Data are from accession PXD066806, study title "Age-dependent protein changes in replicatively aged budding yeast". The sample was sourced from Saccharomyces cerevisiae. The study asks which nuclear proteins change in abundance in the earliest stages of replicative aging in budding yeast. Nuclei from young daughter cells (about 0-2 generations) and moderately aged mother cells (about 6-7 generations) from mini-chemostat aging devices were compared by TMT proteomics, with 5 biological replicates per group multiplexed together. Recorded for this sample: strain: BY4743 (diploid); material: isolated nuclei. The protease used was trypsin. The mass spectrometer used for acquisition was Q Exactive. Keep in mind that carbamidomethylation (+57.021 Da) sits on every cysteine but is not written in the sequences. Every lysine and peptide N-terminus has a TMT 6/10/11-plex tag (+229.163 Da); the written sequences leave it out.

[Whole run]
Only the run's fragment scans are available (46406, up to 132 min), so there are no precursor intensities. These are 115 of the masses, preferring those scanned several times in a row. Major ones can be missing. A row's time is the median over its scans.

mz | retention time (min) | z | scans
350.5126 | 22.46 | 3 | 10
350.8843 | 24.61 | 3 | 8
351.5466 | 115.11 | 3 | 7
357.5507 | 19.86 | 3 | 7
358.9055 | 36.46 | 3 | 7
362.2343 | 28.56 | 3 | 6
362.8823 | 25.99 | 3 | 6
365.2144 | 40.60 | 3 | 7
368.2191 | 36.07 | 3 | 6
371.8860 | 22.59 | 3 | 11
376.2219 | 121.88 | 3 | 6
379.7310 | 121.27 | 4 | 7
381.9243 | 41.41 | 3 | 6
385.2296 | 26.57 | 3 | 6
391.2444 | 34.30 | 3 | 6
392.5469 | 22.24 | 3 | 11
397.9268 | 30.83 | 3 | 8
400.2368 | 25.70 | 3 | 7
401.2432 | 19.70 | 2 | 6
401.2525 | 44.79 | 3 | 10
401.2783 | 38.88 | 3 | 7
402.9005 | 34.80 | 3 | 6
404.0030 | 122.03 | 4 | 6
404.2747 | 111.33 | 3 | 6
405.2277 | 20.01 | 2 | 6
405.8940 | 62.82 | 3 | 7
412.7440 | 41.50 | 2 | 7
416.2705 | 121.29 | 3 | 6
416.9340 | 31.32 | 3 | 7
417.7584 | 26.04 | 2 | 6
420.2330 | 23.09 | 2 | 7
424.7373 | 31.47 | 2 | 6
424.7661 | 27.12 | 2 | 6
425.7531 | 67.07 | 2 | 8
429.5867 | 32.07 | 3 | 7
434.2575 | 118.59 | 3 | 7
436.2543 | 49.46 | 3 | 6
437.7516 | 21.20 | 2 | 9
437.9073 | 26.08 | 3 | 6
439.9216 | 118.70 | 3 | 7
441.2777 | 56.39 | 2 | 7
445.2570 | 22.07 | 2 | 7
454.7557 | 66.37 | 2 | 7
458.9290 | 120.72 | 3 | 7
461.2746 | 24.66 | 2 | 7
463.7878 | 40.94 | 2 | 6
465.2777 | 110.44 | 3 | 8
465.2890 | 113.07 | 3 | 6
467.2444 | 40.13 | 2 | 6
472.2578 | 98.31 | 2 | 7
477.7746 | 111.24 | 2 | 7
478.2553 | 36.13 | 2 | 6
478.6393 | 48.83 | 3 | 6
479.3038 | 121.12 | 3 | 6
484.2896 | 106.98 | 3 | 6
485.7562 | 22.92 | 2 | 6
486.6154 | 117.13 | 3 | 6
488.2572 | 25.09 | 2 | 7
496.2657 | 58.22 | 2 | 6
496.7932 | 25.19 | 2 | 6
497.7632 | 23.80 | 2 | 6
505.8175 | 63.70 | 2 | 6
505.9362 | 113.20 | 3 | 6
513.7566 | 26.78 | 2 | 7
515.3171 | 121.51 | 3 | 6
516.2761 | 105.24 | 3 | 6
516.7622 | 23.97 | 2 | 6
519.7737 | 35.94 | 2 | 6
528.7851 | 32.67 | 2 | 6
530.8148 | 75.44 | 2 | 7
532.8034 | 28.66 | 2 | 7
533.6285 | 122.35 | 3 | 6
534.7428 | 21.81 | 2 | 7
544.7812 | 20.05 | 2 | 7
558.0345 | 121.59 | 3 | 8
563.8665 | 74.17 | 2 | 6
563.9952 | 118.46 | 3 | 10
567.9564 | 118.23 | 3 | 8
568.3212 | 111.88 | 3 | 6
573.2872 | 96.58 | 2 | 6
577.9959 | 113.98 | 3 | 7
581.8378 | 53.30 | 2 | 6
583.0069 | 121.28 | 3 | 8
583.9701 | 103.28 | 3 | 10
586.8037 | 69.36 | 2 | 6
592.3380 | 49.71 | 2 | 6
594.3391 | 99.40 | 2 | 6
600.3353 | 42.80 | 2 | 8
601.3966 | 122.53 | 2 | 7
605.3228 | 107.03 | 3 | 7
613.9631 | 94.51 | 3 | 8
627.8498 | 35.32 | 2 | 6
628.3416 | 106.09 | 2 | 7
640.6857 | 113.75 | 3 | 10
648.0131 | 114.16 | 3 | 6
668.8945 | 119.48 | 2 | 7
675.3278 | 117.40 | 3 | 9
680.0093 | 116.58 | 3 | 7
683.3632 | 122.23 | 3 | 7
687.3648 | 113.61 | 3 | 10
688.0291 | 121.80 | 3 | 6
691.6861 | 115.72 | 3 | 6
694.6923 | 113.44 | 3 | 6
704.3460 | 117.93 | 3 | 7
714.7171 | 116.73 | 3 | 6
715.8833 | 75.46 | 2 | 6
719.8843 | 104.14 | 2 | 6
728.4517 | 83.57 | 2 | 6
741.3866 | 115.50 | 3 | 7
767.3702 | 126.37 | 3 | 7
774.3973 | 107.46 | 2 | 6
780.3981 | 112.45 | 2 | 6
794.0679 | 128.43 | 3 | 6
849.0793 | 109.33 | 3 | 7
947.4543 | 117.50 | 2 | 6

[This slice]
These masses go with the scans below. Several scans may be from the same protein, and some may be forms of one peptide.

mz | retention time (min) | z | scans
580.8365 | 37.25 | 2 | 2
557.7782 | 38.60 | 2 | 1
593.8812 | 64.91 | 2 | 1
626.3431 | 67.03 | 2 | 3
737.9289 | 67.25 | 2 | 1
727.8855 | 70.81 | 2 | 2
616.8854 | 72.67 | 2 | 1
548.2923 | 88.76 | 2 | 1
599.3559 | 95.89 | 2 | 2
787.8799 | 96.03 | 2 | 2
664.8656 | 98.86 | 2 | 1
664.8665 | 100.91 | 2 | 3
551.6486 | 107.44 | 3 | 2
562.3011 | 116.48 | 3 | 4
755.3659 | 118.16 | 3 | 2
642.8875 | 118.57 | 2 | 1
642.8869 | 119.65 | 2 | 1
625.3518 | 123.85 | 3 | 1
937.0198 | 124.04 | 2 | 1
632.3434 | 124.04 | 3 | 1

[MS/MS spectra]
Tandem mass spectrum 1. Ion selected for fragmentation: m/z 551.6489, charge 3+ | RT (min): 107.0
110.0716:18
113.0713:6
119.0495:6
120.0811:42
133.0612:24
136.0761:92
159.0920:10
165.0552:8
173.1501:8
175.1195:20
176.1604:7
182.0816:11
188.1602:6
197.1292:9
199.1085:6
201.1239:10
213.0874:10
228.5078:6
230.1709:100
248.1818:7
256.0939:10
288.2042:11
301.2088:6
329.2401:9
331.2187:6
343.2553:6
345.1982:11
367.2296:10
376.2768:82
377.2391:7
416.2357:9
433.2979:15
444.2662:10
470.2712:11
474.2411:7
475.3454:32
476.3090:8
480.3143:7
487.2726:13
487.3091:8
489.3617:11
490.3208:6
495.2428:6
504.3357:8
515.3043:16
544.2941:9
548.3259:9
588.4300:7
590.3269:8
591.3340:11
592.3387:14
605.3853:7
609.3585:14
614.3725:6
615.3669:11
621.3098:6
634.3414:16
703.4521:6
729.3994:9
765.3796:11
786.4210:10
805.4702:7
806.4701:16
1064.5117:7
Fragment annotation:
376.28,y1
433.30,y2
548.33,y3
367.23,b1
480.31,b2
609.36,b3
786.42,y6-NH3
110.07,imm(H)
230.17,whole tag
Candidate: HIELQTGPDGK
Estimated probability: 99%
Other contenders: n/a

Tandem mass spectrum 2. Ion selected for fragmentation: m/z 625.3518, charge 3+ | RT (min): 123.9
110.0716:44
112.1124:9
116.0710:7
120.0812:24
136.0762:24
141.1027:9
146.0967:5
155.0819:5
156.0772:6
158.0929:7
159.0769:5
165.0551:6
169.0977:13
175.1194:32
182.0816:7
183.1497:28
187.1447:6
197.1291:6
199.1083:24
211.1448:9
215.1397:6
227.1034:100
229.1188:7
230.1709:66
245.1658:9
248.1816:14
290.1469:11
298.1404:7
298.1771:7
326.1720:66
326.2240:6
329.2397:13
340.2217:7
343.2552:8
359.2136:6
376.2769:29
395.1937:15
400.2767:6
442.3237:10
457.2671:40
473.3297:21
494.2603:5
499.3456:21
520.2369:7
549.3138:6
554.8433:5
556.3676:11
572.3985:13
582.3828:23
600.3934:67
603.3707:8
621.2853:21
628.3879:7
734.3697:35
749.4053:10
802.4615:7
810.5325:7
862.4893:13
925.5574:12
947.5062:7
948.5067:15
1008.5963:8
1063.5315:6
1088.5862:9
Fragment annotation:
175.12,y1
290.15,y2
520.24,y4
621.29,y5
734.37,y6
948.51,y8
1063.53,y9
329.24,b1
442.32,b2
499.35,b3
600.39,b4
810.53,b6
925.56,b7
158.09,y1-NH3
582.38,b4-H2O
1008.60,b8-H2O
572.40,a4
326.17,int(PID)
230.17,whole tag
Candidate: VLGTPIDTIITTEDR with an M+1 precursor
Estimated probability: 99%
Other contenders: n/a

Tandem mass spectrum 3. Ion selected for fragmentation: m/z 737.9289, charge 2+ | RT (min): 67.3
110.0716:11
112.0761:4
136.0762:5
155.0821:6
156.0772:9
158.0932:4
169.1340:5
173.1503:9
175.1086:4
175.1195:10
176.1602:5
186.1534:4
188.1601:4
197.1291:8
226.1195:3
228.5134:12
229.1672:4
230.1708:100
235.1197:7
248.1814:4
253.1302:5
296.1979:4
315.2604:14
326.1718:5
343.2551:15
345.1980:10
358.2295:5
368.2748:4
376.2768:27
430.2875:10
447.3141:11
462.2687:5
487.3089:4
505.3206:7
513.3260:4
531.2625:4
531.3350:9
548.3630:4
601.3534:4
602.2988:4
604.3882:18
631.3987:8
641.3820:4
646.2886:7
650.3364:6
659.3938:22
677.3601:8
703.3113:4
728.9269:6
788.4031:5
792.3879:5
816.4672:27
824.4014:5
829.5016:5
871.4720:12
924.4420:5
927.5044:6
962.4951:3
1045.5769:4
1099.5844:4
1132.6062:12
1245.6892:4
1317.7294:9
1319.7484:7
Fragment annotation:
376.28,y1
505.32,y2
604.39,y3
816.47,y5
1045.58,y7
1132.61,y8
343.26,b1
430.29,b2
531.34,b3
659.39,b4
871.47,b6
1099.58,b8
487.31,y2-H2O
927.50,y6-NH3
513.33,b3-H2O
641.38,b4-H2O
315.26,a1
631.40,a4
728.93,parent-H2O^2
230.17,whole tag
Candidate: ISTQPDVEK
Estimated probability: 99%
Other contenders: n/a

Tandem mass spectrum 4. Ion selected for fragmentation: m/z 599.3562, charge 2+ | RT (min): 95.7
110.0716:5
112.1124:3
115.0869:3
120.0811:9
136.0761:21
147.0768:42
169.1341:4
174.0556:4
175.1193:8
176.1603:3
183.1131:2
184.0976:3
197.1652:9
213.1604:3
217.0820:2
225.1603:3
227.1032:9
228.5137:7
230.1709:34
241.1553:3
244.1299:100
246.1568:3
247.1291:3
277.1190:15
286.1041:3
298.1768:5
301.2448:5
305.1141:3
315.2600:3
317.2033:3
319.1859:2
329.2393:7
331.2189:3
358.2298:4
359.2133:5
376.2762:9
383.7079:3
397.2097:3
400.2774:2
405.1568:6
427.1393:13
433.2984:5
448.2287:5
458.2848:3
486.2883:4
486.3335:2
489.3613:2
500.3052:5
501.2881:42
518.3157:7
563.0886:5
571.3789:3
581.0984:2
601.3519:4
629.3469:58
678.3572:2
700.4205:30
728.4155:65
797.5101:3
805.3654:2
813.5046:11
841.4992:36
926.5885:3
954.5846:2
Fragment annotation:
147.08,y1
244.13,y2
329.24,b1
501.29,b3
629.35,b4
728.42,b5
841.50,b6
954.58,b7
227.10,y2-NH3
301.24,a1
601.35,a4
700.42,a5
813.50,a6
926.59,a7
213.16,int(VL)
230.17,whole tag
Candidate: VGDQVLIPQ
Estimated probability: 99%
Other contenders: n/a

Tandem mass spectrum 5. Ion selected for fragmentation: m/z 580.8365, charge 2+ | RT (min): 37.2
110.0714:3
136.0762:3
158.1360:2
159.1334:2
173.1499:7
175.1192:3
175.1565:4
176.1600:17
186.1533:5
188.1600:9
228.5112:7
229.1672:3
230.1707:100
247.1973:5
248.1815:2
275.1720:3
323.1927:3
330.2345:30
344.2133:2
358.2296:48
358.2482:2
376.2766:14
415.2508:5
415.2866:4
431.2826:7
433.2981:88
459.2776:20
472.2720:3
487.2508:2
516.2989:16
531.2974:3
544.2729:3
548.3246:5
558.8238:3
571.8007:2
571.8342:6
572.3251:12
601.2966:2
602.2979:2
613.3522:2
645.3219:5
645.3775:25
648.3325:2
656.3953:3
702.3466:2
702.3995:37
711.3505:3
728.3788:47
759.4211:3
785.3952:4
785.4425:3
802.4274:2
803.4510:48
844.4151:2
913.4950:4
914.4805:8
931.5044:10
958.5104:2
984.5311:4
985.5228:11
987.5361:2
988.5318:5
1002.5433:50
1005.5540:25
Relative to scan 1, the neutral mass is about 492.27 Da lighter. The peaks in common include scan 1's y1, y2 and y3.
Fragment annotation:
376.28,y1
433.30,y2
548.32,y3
645.38,y4
323.19,y4^2
702.40,y5
803.45,y6
358.23,b1
459.28,b2
516.30,b3
613.35,b4
728.38,b5
785.40,b6
415.29,y2-H2O
531.30,y3-NH3
785.44,y6-H2O
711.35,b5-NH3
330.23,a1
431.28,a2
571.83,parent-H2O^2
572.33,parent-NH3^2
230.17,whole tag
Candidate: QTGPDGK
Estimated probability: 99%
Other contenders: n/a

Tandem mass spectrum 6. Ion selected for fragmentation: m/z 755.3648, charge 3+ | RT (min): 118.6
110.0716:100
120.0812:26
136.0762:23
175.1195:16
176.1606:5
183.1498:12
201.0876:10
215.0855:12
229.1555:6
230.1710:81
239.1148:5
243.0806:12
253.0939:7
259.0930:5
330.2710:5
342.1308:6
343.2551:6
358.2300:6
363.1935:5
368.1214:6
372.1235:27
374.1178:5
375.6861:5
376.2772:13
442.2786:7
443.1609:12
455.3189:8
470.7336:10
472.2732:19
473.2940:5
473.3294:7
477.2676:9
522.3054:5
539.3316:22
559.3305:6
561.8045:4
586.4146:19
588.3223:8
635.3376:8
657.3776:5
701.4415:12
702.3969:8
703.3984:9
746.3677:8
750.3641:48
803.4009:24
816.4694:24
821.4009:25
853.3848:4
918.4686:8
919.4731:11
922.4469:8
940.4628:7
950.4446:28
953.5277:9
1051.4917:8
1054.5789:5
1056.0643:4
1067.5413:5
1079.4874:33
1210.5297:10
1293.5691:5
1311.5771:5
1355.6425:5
Fragment annotation:
229.16,y2
586.41,y3
701.44,y4
816.47,y5
953.53,y6
477.27,y6^2
1054.58,y7
358.23,b2
472.27,b3
635.34,b4
750.36,b5
821.40,b6
950.44,b7
1079.49,b8
1210.53,b9
1311.58,b10
1293.57,b10-H2O
922.45,a7
1051.49,a8
201.09,int(AE)
239.11,int(TH)
253.09,int(HD)
259.09,int(EE)
368.12,int(HDD)
455.32,int(KP)
473.29,int(DK)
588.32,int(DDK)
110.07,imm(H)
136.08,imm(Y)
230.17,whole tag
Candidate: GANYDAEEMTHDDKPL
Estimated probability: 99%
Other contenders: n/a

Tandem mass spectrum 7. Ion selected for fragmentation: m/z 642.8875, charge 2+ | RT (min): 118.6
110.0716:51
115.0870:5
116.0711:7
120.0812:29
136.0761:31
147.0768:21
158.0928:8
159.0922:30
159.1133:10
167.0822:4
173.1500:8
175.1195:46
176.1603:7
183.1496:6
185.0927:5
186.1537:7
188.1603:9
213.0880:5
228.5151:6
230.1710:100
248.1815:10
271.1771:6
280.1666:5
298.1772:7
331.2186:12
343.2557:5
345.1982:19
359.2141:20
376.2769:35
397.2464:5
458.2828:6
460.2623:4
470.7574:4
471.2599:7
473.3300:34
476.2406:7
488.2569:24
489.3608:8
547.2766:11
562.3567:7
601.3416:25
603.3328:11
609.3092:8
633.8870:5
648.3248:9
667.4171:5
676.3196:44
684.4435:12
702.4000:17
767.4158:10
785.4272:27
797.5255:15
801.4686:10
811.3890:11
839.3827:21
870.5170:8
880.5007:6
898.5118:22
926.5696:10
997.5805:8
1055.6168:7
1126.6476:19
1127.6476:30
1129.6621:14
Fragment annotation:
175.12,y1
684.44,y6
797.53,y7
926.57,y8
359.21,b1
488.26,b2
601.34,b3
785.43,b5
898.51,b6
997.58,b7
158.09,y1-NH3
271.18,y2-NH3
667.42,y6-NH3
767.42,b5-H2O
880.50,b6-H2O
331.22,a1
460.26,a2
870.52,a6
633.89,parent-H2O^2
280.17,int(LPS-H2O)
298.18,int(LPS)
397.25,int(PSLV)
230.17,whole tag
Candidate: EELPSLVLR
Estimated probability: 99%
Other contenders: n/a

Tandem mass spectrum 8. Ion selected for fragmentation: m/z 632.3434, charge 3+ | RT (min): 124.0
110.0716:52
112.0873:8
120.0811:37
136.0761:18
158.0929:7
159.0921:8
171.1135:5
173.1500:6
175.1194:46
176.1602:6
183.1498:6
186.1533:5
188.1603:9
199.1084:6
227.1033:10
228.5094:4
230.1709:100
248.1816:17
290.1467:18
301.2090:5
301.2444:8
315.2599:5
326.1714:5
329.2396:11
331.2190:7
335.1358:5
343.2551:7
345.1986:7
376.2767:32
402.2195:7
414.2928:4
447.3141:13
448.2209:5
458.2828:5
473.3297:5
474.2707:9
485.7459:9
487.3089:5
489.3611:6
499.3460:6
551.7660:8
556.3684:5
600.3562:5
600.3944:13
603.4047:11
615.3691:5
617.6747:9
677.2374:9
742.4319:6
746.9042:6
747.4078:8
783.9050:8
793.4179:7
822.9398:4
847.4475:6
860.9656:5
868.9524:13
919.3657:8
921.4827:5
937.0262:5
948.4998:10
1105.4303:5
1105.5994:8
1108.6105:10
Fragment annotation:
175.12,y1
290.15,y2
847.45,y7
948.50,y8
783.91,y14^2
329.24,b1
499.35,b3
600.39,b4
158.09,y1-NH3
301.24,a1
112.09,imm(R-NH3)
230.17,whole tag
Candidate: VLGTPIDTIITTEDR + a sodium ion in place of a proton (+21.982 Da) (site open)
Estimated probability: 90%
Other contenders: n/a

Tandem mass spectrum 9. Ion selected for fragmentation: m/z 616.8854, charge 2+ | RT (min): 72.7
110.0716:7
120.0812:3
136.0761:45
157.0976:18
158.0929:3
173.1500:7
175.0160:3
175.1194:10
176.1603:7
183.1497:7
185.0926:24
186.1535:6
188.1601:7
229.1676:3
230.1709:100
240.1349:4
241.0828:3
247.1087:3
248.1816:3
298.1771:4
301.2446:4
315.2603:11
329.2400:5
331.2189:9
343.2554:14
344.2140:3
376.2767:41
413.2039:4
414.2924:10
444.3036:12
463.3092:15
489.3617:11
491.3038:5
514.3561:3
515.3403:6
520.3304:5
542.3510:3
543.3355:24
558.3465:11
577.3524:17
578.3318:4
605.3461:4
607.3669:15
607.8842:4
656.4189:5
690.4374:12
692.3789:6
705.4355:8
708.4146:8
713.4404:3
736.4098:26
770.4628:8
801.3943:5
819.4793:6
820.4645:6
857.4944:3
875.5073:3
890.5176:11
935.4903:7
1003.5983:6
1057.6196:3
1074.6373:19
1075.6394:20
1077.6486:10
Fragment annotation:
376.28,y1
463.31,y2
520.33,y3
577.35,y4
690.44,y5
819.48,y6
890.52,y7
343.26,b1
414.29,b2
543.34,b3
656.42,b4
713.44,b5
770.46,b6
857.49,b7
315.26,a1
515.34,a3
607.88,parent-H2O^2
230.17,whole tag
Candidate: LAEIGGSK
Estimated probability: 95%
Other contenders: n/a
Another precursor seems to contribute: TIYEYQESNDK (3+), giving b2 444.30, y2 491.30, y3 605.35, b3 607.37, y4 692.38, b4 736.41

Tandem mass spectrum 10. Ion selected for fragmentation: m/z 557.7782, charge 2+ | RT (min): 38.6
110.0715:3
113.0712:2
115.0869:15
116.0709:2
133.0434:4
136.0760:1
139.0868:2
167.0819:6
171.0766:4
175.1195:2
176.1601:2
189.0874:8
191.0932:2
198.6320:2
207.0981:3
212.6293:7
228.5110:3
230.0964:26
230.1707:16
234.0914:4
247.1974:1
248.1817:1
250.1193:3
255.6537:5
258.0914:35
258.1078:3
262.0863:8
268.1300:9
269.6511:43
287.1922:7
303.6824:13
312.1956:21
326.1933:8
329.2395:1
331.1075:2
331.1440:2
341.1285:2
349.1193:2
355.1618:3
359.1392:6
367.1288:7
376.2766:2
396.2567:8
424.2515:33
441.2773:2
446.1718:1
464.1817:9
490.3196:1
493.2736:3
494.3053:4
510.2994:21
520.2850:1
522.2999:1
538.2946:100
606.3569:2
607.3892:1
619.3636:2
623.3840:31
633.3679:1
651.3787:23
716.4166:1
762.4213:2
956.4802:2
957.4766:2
Fragment annotation:
207.10,y2
367.13,y3
464.18,y4
287.19,b1
424.25,b2
538.29,b3
651.38,b4
326.19,b4^2
189.09,y2-H2O
349.12,y3-H2O
446.17,y4-H2O
520.29,b3-H2O
633.37,b4-H2O
396.26,a2
510.30,a3
623.38,a4
230.10,int(PC-CO)
234.09,int(CT-CO)
258.09,int(PC)
262.09,int(CT)
341.13,int(PCT-H2O)
359.14,int(PCT)
110.07,imm(H)
133.04,imm(C(cam))
230.17,whole tag
Candidate: GHNIPCTS
Estimated probability: 99%
Other contenders: n/a

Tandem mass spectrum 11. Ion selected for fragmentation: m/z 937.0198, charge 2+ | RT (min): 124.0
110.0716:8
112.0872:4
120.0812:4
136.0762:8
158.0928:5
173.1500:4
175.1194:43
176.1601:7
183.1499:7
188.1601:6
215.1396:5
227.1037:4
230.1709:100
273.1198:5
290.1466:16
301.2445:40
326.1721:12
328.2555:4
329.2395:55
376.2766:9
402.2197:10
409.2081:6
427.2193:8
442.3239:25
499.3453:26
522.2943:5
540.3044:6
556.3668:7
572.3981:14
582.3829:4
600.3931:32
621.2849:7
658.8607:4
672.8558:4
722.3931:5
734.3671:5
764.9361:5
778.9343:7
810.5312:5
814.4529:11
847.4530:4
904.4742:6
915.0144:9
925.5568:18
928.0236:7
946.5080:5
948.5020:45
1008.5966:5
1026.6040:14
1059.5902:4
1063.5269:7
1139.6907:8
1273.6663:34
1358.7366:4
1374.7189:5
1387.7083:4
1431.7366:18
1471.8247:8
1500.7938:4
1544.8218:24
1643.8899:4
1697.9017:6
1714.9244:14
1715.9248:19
Against scan 8, the neutral mass is about 21.98 Da lighter. Recurring here: that scan's b1, b3, b4, y1, y2, y7 and y8.
Fragment annotation:
175.12,y1
290.15,y2
621.28,y5
734.37,y6
847.45,y7
948.50,y8
1063.53,y9
1273.67,y11
1374.72,y12
1431.74,y13
1544.82,y14
329.24,b1
442.32,b2
499.35,b3
600.39,b4
810.53,b6
925.56,b7
1026.60,b8
1139.69,b9
158.09,y1-NH3
273.12,y2-NH3
582.38,b4-H2O
1008.60,b8-H2O
301.24,a1
572.40,a4
928.02,parent-H2O^2
215.14,int(TI)
326.17,int(PID)
427.22,int(TPID)
540.30,int(PIDTI)
112.09,imm(R-NH3)
230.17,whole tag
Candidate: VLGTPIDTIITTEDR
Estimated probability: 99%
Other contenders: n/a

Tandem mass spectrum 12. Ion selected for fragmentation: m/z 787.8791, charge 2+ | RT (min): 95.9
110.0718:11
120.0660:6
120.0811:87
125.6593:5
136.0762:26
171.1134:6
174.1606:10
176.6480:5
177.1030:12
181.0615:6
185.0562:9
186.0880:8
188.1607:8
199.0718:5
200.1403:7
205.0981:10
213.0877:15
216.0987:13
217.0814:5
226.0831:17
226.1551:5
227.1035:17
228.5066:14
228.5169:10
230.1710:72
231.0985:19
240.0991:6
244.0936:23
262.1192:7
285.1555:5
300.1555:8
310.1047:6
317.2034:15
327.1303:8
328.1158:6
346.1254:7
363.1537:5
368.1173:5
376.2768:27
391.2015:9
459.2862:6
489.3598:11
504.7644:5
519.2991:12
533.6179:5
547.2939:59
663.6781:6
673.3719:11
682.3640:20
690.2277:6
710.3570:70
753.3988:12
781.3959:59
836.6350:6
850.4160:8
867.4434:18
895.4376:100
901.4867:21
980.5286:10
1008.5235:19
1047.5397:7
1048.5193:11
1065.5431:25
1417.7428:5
Fragment annotation:
120.07,y1
363.15,y3
317.20,b1
547.29,b3
710.36,b4
781.40,b5
895.44,b6
1008.52,b7
1065.54,b8
231.10,y2-H2O
346.13,y3-NH3
1047.54,b8-H2O
1048.52,b8-NH3
519.30,a3
682.36,a4
753.40,a5
867.44,a6
980.53,a7
171.11,int(LG)
177.10,int(GF-CO)
186.09,int(AN)
205.10,int(GF)
216.10,int(NE-CO)
226.08,int(NE-H2O)
244.09,int(NE)
262.12,int(FN)
285.16,int(NLG)
120.08,imm(F)
136.08,imm(Y)
230.17,whole tag
Candidate: STEYANLGFNET
Estimated probability: 99%
Other contenders: n/a

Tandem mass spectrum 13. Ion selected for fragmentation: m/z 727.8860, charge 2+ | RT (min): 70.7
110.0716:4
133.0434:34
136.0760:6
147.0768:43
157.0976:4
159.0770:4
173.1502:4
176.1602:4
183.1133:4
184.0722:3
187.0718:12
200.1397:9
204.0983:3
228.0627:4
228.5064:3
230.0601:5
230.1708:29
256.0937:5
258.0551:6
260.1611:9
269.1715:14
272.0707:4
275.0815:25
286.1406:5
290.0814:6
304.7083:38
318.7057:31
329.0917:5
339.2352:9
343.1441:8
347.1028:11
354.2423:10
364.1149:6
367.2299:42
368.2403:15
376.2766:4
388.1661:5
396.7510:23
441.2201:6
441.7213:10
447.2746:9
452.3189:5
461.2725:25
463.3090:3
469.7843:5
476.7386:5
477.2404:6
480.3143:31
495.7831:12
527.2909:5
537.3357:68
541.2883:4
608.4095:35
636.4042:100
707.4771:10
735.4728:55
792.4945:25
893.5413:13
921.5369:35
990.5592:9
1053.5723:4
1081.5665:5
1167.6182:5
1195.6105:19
Fragment annotation:
147.08,y1
260.16,y2
367.23,b1
480.31,b2
537.34,b3
636.40,b4
735.47,b5
368.24,b5^2
792.49,b6
396.75,b6^2
921.54,b7
461.27,b7^2
1081.57,b8
541.29,b8^2
1195.61,b9
339.24,a1
452.32,a2
608.41,a4
707.48,a5
893.54,a7
1053.57,a8
1167.62,a9
157.10,int(GV)
159.08,int(GE-CO)
187.07,int(GE)
272.07,int(EC-H2O)
275.08,int(CN)
286.14,int(VGE)
290.08,int(EC)
329.09,int(GEC-H2O)
347.10,int(GEC)
388.17,int(CNI)
110.07,imm(H)
133.04,imm(C(cam))
230.17,whole tag
Candidate: HLGVVGECNIQ
Estimated probability: 99%
Other contenders: n/a

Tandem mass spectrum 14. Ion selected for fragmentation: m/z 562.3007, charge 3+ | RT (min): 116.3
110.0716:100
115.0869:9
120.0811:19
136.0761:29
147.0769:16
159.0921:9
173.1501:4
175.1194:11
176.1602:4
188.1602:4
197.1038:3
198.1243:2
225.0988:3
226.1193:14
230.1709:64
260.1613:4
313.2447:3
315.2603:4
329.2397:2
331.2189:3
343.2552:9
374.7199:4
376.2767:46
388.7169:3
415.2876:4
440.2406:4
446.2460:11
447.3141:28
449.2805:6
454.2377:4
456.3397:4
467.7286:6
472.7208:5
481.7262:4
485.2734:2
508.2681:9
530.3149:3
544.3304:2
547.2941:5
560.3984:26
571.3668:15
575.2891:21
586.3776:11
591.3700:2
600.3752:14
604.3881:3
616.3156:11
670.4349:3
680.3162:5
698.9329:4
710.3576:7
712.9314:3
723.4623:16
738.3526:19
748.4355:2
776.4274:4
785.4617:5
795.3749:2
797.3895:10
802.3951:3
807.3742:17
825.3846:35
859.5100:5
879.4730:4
Fragment annotation:
376.28,y1
447.31,y2
560.40,y3
723.46,y4
331.22,b1
446.25,b2
575.29,b3
738.35,b4
825.38,b5
481.73,b6^2
807.37,b5-H2O
472.72,b6-H2O^2
547.29,a3
710.36,a4
797.39,a5
197.10,int(SH-CO)
225.10,int(SH)
110.07,imm(H)
136.08,imm(Y)
230.17,whole tag
Candidate: TDEYSHYLAK
Estimated probability: 99%
Other contenders: n/a

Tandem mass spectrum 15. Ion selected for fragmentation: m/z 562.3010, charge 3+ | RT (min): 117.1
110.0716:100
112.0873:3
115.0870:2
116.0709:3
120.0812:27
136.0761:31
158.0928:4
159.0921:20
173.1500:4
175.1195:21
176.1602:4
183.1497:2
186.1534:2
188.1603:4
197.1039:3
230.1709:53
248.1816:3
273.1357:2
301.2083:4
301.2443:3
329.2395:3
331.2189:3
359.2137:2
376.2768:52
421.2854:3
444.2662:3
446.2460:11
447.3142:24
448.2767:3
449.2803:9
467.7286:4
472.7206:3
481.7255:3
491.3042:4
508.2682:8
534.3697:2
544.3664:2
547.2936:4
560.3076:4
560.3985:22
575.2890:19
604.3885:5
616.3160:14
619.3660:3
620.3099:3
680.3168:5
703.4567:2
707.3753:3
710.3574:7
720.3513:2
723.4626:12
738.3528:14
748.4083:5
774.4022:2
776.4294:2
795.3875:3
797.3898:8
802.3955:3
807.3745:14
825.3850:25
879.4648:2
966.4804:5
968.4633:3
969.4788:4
The same precursor as scan 14. Shared peaks include that scan's b3, b4, b5, b6^2, y1, y2, y3 and y4.
Fragment annotation:
376.28,y1
447.31,y2
560.40,y3
723.46,y4
331.22,b1
446.25,b2
575.29,b3
738.35,b4
825.39,b5
481.73,b6^2
807.37,b5-H2O
472.72,b6-H2O^2
547.29,a3
710.36,a4
797.39,a5
110.07,imm(H)
136.08,imm(Y)
230.17,whole tag
Candidate: TDEYSHYLAK
Estimated probability: 99%
Other contenders: n/a

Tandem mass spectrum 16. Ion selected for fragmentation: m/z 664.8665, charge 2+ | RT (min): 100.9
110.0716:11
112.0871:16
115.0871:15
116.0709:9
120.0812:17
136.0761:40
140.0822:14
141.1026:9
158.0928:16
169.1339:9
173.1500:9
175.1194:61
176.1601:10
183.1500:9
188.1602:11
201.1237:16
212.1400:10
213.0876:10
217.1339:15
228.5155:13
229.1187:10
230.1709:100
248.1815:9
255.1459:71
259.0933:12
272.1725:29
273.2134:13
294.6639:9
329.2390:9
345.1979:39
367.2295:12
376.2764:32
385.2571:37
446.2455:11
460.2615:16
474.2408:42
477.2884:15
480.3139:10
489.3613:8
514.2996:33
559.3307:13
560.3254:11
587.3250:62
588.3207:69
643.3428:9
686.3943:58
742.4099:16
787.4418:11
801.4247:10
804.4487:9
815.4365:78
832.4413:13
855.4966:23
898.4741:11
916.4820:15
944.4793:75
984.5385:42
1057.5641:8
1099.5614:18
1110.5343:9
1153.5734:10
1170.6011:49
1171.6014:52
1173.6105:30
Fragment annotation:
175.12,y1
272.17,y2
385.26,y3
514.30,y4
643.34,y5
742.41,y6
855.50,y7
984.54,y8
345.20,b1
474.24,b2
587.33,b3
686.39,b4
815.44,b5
944.48,b6
1057.56,b7
158.09,y1-NH3
255.15,y2-NH3
446.25,a2
559.33,a3
787.44,a5
916.48,a6
201.12,int(VE-CO)
229.12,int(VE)
259.09,int(EE)
112.09,imm(R-NH3)
230.17,whole tag
Candidate: DELVEELPR
Estimated probability: 99%
Other contenders: n/a

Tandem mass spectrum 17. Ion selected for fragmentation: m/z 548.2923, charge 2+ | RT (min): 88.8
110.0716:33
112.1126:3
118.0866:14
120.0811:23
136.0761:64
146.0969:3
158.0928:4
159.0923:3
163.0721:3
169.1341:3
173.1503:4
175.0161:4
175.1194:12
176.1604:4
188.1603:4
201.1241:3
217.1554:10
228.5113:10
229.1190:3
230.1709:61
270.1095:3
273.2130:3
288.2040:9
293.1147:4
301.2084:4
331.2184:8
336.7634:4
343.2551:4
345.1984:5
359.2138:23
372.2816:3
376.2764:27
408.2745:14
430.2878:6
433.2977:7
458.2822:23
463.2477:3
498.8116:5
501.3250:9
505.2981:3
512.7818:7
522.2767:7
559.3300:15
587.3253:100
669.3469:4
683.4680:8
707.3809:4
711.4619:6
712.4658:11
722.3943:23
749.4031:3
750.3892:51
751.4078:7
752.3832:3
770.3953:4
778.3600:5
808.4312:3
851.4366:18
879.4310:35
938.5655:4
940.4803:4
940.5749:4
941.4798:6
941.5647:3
Fragment annotation:
118.09,y1
217.16,y2
359.21,b1
458.28,b2
587.33,b3
750.39,b4
879.43,b5
331.22,a1
430.29,a2
559.33,a3
722.39,a4
851.44,a5
201.12,int(VE-CO)
229.12,int(VE)
293.11,int(EY)
136.08,imm(Y)
230.17,whole tag
Candidate: EVEYEVV
Estimated probability: 98%
Other contenders: n/a

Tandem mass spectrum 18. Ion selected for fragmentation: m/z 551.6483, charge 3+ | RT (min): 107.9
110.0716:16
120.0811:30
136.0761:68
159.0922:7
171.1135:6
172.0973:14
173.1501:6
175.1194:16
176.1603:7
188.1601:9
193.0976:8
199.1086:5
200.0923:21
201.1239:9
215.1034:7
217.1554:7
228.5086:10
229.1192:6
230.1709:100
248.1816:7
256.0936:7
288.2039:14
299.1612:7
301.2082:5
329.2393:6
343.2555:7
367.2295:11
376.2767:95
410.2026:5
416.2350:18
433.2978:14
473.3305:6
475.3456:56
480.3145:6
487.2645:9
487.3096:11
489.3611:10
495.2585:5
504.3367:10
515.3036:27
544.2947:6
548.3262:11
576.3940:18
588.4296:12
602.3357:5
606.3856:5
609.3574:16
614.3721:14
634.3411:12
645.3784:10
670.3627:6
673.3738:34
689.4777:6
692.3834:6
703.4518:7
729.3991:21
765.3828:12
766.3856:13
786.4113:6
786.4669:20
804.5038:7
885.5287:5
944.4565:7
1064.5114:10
Same precursor as scan 1. Shared peaks include scan 1's b1, b2, b3, y1, y2 and y3.
Fragment annotation:
376.28,y1
433.30,y2
217.16,y2^2
548.33,y3
645.38,y4
367.23,b1
480.31,b2
609.36,b3
110.07,imm(H)
230.17,whole tag
Candidate: HIELQTGPDGK
Estimated probability: 99%
Other contenders: n/a

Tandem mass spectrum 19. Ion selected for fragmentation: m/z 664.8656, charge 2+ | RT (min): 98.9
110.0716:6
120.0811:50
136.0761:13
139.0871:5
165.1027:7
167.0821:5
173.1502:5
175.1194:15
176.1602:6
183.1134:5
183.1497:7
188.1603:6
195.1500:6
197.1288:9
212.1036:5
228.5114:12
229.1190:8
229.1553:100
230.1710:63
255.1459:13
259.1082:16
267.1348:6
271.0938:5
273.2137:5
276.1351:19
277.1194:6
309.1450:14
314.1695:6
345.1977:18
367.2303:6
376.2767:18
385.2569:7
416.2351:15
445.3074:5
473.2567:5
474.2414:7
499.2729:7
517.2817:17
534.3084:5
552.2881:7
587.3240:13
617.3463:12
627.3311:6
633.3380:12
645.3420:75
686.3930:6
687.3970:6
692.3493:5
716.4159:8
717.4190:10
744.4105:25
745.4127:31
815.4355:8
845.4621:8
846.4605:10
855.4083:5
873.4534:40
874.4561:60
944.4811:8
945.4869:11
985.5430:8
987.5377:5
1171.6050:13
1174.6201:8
Same precursor as scan 16, but 2 min earlier. Shared peaks include scan 16's b1, b2, b3, b4, b5, b6, y1 and y3.
Fragment annotation:
175.12,y1
385.26,y3
345.20,b1
474.24,b2
587.32,b3
686.39,b4
815.44,b5
944.48,b6
255.15,y2-NH3
230.17,whole tag
Candidate: DELVEELPR
Estimated probability: 90%
Other contenders: n/a

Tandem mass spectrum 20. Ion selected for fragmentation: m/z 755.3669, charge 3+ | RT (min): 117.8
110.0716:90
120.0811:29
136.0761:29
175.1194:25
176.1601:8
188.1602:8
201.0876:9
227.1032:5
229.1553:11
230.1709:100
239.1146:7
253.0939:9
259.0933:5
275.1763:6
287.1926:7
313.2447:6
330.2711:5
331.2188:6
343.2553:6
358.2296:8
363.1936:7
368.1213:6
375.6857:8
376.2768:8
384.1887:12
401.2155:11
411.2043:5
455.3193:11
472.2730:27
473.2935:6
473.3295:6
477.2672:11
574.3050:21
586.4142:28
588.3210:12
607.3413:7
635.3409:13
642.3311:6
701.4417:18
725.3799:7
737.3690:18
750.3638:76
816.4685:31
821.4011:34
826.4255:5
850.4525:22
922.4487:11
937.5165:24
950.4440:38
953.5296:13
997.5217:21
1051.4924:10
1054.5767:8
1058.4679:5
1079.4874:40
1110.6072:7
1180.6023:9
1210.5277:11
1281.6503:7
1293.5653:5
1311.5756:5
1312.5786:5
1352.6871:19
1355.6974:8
The same precursor as scan 6. The peaks in common include scan 6's b10, y2, y3, y4, y5, y6, y6^2 and y7.
Fragment annotation:
229.16,y2
586.41,y3
701.44,y4
816.47,y5
953.53,y6
477.27,y6^2
1054.58,y7
287.19,b1
358.23,b2
472.27,b3
635.34,b4
750.36,b5
821.40,b6
950.44,b7
1079.49,b8
1210.53,b9
1311.58,b10
1293.57,b10-H2O
607.34,a4
922.45,a7
1051.49,a8
201.09,int(AE)
239.11,int(TH)
253.09,int(HD)
259.09,int(EE)
368.12,int(HDD)
455.32,int(KP)
473.29,int(DK)
588.32,int(DDK)
725.38,int(HDDK)
110.07,imm(H)
136.08,imm(Y)
230.17,whole tag
1312.58,b10 13C
Candidate: GANYDAEEMTHDDKPL
Estimated probability: 99%
Other contenders: n/a

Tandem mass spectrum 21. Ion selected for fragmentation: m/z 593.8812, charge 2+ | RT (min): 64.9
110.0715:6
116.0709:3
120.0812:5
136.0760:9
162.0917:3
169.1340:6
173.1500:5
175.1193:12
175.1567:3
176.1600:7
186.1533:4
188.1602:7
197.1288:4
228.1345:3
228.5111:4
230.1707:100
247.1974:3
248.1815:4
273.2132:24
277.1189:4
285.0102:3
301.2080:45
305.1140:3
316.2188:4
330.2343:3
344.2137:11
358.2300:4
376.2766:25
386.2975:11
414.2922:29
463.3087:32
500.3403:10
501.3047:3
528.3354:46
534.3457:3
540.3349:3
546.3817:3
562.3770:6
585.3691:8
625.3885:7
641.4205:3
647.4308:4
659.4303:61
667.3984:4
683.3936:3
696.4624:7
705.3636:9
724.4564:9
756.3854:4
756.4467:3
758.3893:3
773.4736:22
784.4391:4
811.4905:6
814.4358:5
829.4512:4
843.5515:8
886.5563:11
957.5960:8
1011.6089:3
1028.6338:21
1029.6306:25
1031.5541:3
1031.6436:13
Fragment annotation:
376.28,y1
463.31,y2
562.38,y3
659.43,y4
773.47,y5
886.56,y6
301.21,b1
414.29,b2
528.34,b3
625.39,b4
724.46,b5
811.49,b6
641.42,y4-H2O
756.45,y5-NH3
273.21,a1
386.30,a2
500.34,a3
696.46,a5
585.37,parent-NH3^2
169.13,int(PV-CO)
197.13,int(PV)
228.13,int(LN)
230.17,whole tag
Candidate: ALNPVSK
Estimated probability: 99%
Other contenders: n/a

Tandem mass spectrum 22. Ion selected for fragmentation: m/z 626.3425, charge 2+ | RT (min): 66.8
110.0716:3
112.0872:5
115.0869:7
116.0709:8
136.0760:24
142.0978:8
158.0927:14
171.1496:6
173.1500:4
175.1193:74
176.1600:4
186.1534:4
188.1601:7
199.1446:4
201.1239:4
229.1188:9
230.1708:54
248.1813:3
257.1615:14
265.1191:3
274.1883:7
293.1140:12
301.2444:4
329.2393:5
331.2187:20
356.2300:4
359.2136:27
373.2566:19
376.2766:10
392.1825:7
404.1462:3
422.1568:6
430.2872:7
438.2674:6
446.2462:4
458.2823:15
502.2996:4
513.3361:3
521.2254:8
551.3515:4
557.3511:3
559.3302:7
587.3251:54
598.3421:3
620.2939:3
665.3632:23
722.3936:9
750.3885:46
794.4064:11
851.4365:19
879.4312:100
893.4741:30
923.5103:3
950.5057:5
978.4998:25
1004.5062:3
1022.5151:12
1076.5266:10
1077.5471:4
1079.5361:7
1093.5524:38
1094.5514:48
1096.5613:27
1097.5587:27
Against scan 17, the neutral mass is about 156.10 Da heavier. The peaks in common include that scan's b1, b2, b3, b4 and b5. Shifted by that mass: scan 17's y1 to 274.19 (y2 here), y2 to 373.26 (y3 here).
Fragment annotation:
175.12,y1
274.19,y2
373.26,y3
502.30,y4
665.36,y5
794.41,y6
893.47,y7
359.21,b1
458.28,b2
587.33,b3
750.39,b4
879.43,b5
978.50,b6
158.09,y1-NH3
257.16,y2-NH3
356.23,y3-NH3
331.22,a1
430.29,a2
559.33,a3
722.39,a4
851.44,a5
950.51,a6
171.15,int(VV-CO)
199.14,int(VV)
201.12,int(VE-CO)
229.12,int(VE)
265.12,int(EY-CO)
293.11,int(EY)
392.18,int(VEY)
404.15,int(EYE-H2O)
422.16,int(EYE)
521.23,int(VEYE)
112.09,imm(R-NH3)
136.08,imm(Y)
230.17,whole tag
Candidate: EVEYEVVR
Estimated probability: 99%
Other contenders: n/a

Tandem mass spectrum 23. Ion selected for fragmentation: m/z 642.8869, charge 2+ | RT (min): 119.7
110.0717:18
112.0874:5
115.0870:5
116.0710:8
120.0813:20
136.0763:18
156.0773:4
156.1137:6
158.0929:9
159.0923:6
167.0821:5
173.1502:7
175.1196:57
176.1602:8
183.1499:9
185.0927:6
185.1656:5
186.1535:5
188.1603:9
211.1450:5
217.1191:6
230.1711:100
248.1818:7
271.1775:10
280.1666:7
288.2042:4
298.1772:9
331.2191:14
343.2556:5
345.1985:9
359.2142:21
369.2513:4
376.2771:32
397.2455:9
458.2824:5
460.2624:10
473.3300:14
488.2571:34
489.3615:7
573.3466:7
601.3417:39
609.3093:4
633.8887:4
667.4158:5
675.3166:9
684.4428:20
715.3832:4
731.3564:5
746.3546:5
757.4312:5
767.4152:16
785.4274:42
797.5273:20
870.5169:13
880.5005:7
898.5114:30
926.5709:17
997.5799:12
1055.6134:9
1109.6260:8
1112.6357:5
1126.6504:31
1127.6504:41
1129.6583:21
Same precursor as scan 7. Shared peaks include scan 7's b3, b5, b6, b7, y1, y6, y7 and y8.
Fragment annotation:
175.12,y1
288.20,y2
684.44,y6
797.53,y7
926.57,y8
359.21,b1
488.26,b2
601.34,b3
785.43,b5
898.51,b6
997.58,b7
158.09,y1-NH3
271.18,y2-NH3
667.42,y6-NH3
767.42,b5-H2O
880.50,b6-H2O
331.22,a1
460.26,a2
573.35,a3
757.43,a5
870.52,a6
633.89,parent-H2O^2
167.08,int(PS-H2O)
183.15,int(LP-CO)
185.09,int(PS)
211.15,int(LP)
280.17,int(LPS-H2O)
298.18,int(LPS)
397.25,int(PSLV)
112.09,imm(R-NH3)
230.17,whole tag
Candidate: EELPSLVLR
Estimated probability: 99%
Other contenders: n/a

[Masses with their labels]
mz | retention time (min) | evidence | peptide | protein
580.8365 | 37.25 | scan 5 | QTGPDGK | URA2
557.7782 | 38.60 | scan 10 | GHNIPCTS | URA2
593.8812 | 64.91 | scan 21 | ALNPVSK | URA2
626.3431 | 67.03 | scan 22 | EVEYEVVR | URA2 (or a close relative)
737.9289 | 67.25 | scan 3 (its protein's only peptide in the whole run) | ISTQPDVEK | YKR078W (rests on one peptide)
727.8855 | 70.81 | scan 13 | HLGVVGECNIQ | URA2
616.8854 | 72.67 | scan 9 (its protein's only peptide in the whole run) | LAEIGGSK | URA5 (rests on one peptide)
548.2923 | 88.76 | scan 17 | EVEYEVV | URA2 (or a close relative)
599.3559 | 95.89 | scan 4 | VGDQVLIPQ | HSP10
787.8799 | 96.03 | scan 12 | STEYANLGFNET | URA2
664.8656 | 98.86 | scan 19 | DELVEELPR | URA2
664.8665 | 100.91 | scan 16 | DELVEELPR | URA2
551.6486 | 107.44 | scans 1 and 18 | HIELQTGPDGK | URA2
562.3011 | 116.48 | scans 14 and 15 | TDEYSHYLAK | URA2
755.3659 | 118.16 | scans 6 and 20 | GANYDAEEMTHDDKPL | HXT7
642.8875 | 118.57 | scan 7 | EELPSLVLR | URA2
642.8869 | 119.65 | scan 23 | EELPSLVLR | URA2
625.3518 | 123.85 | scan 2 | VLGTPIDTIITTEDR with an M+1 precursor | URA2
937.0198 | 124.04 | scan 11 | VLGTPIDTIITTEDR | URA2
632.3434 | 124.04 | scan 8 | VLGTPIDTIITTEDR, carrying a sodium ion in place of a proton (+21.982 Da) at an undetermined site | URA2

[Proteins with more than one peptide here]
- Scans 1, 2, 5, 7, 8, 10, 11, 12, 13, 14, 15, 16, 17, 18, 19, 21, 22 and 23: 12 peptides of Multifunctional protein URA2 (URA2, P07259). These scans cover residues 89-97, 115-124, 215-225, 325-332, 544-558, 642-649, 701-711, 713-719, 826-837 and 903-911 of its 2214 residues. 2 of the peptides could also come from a close relative.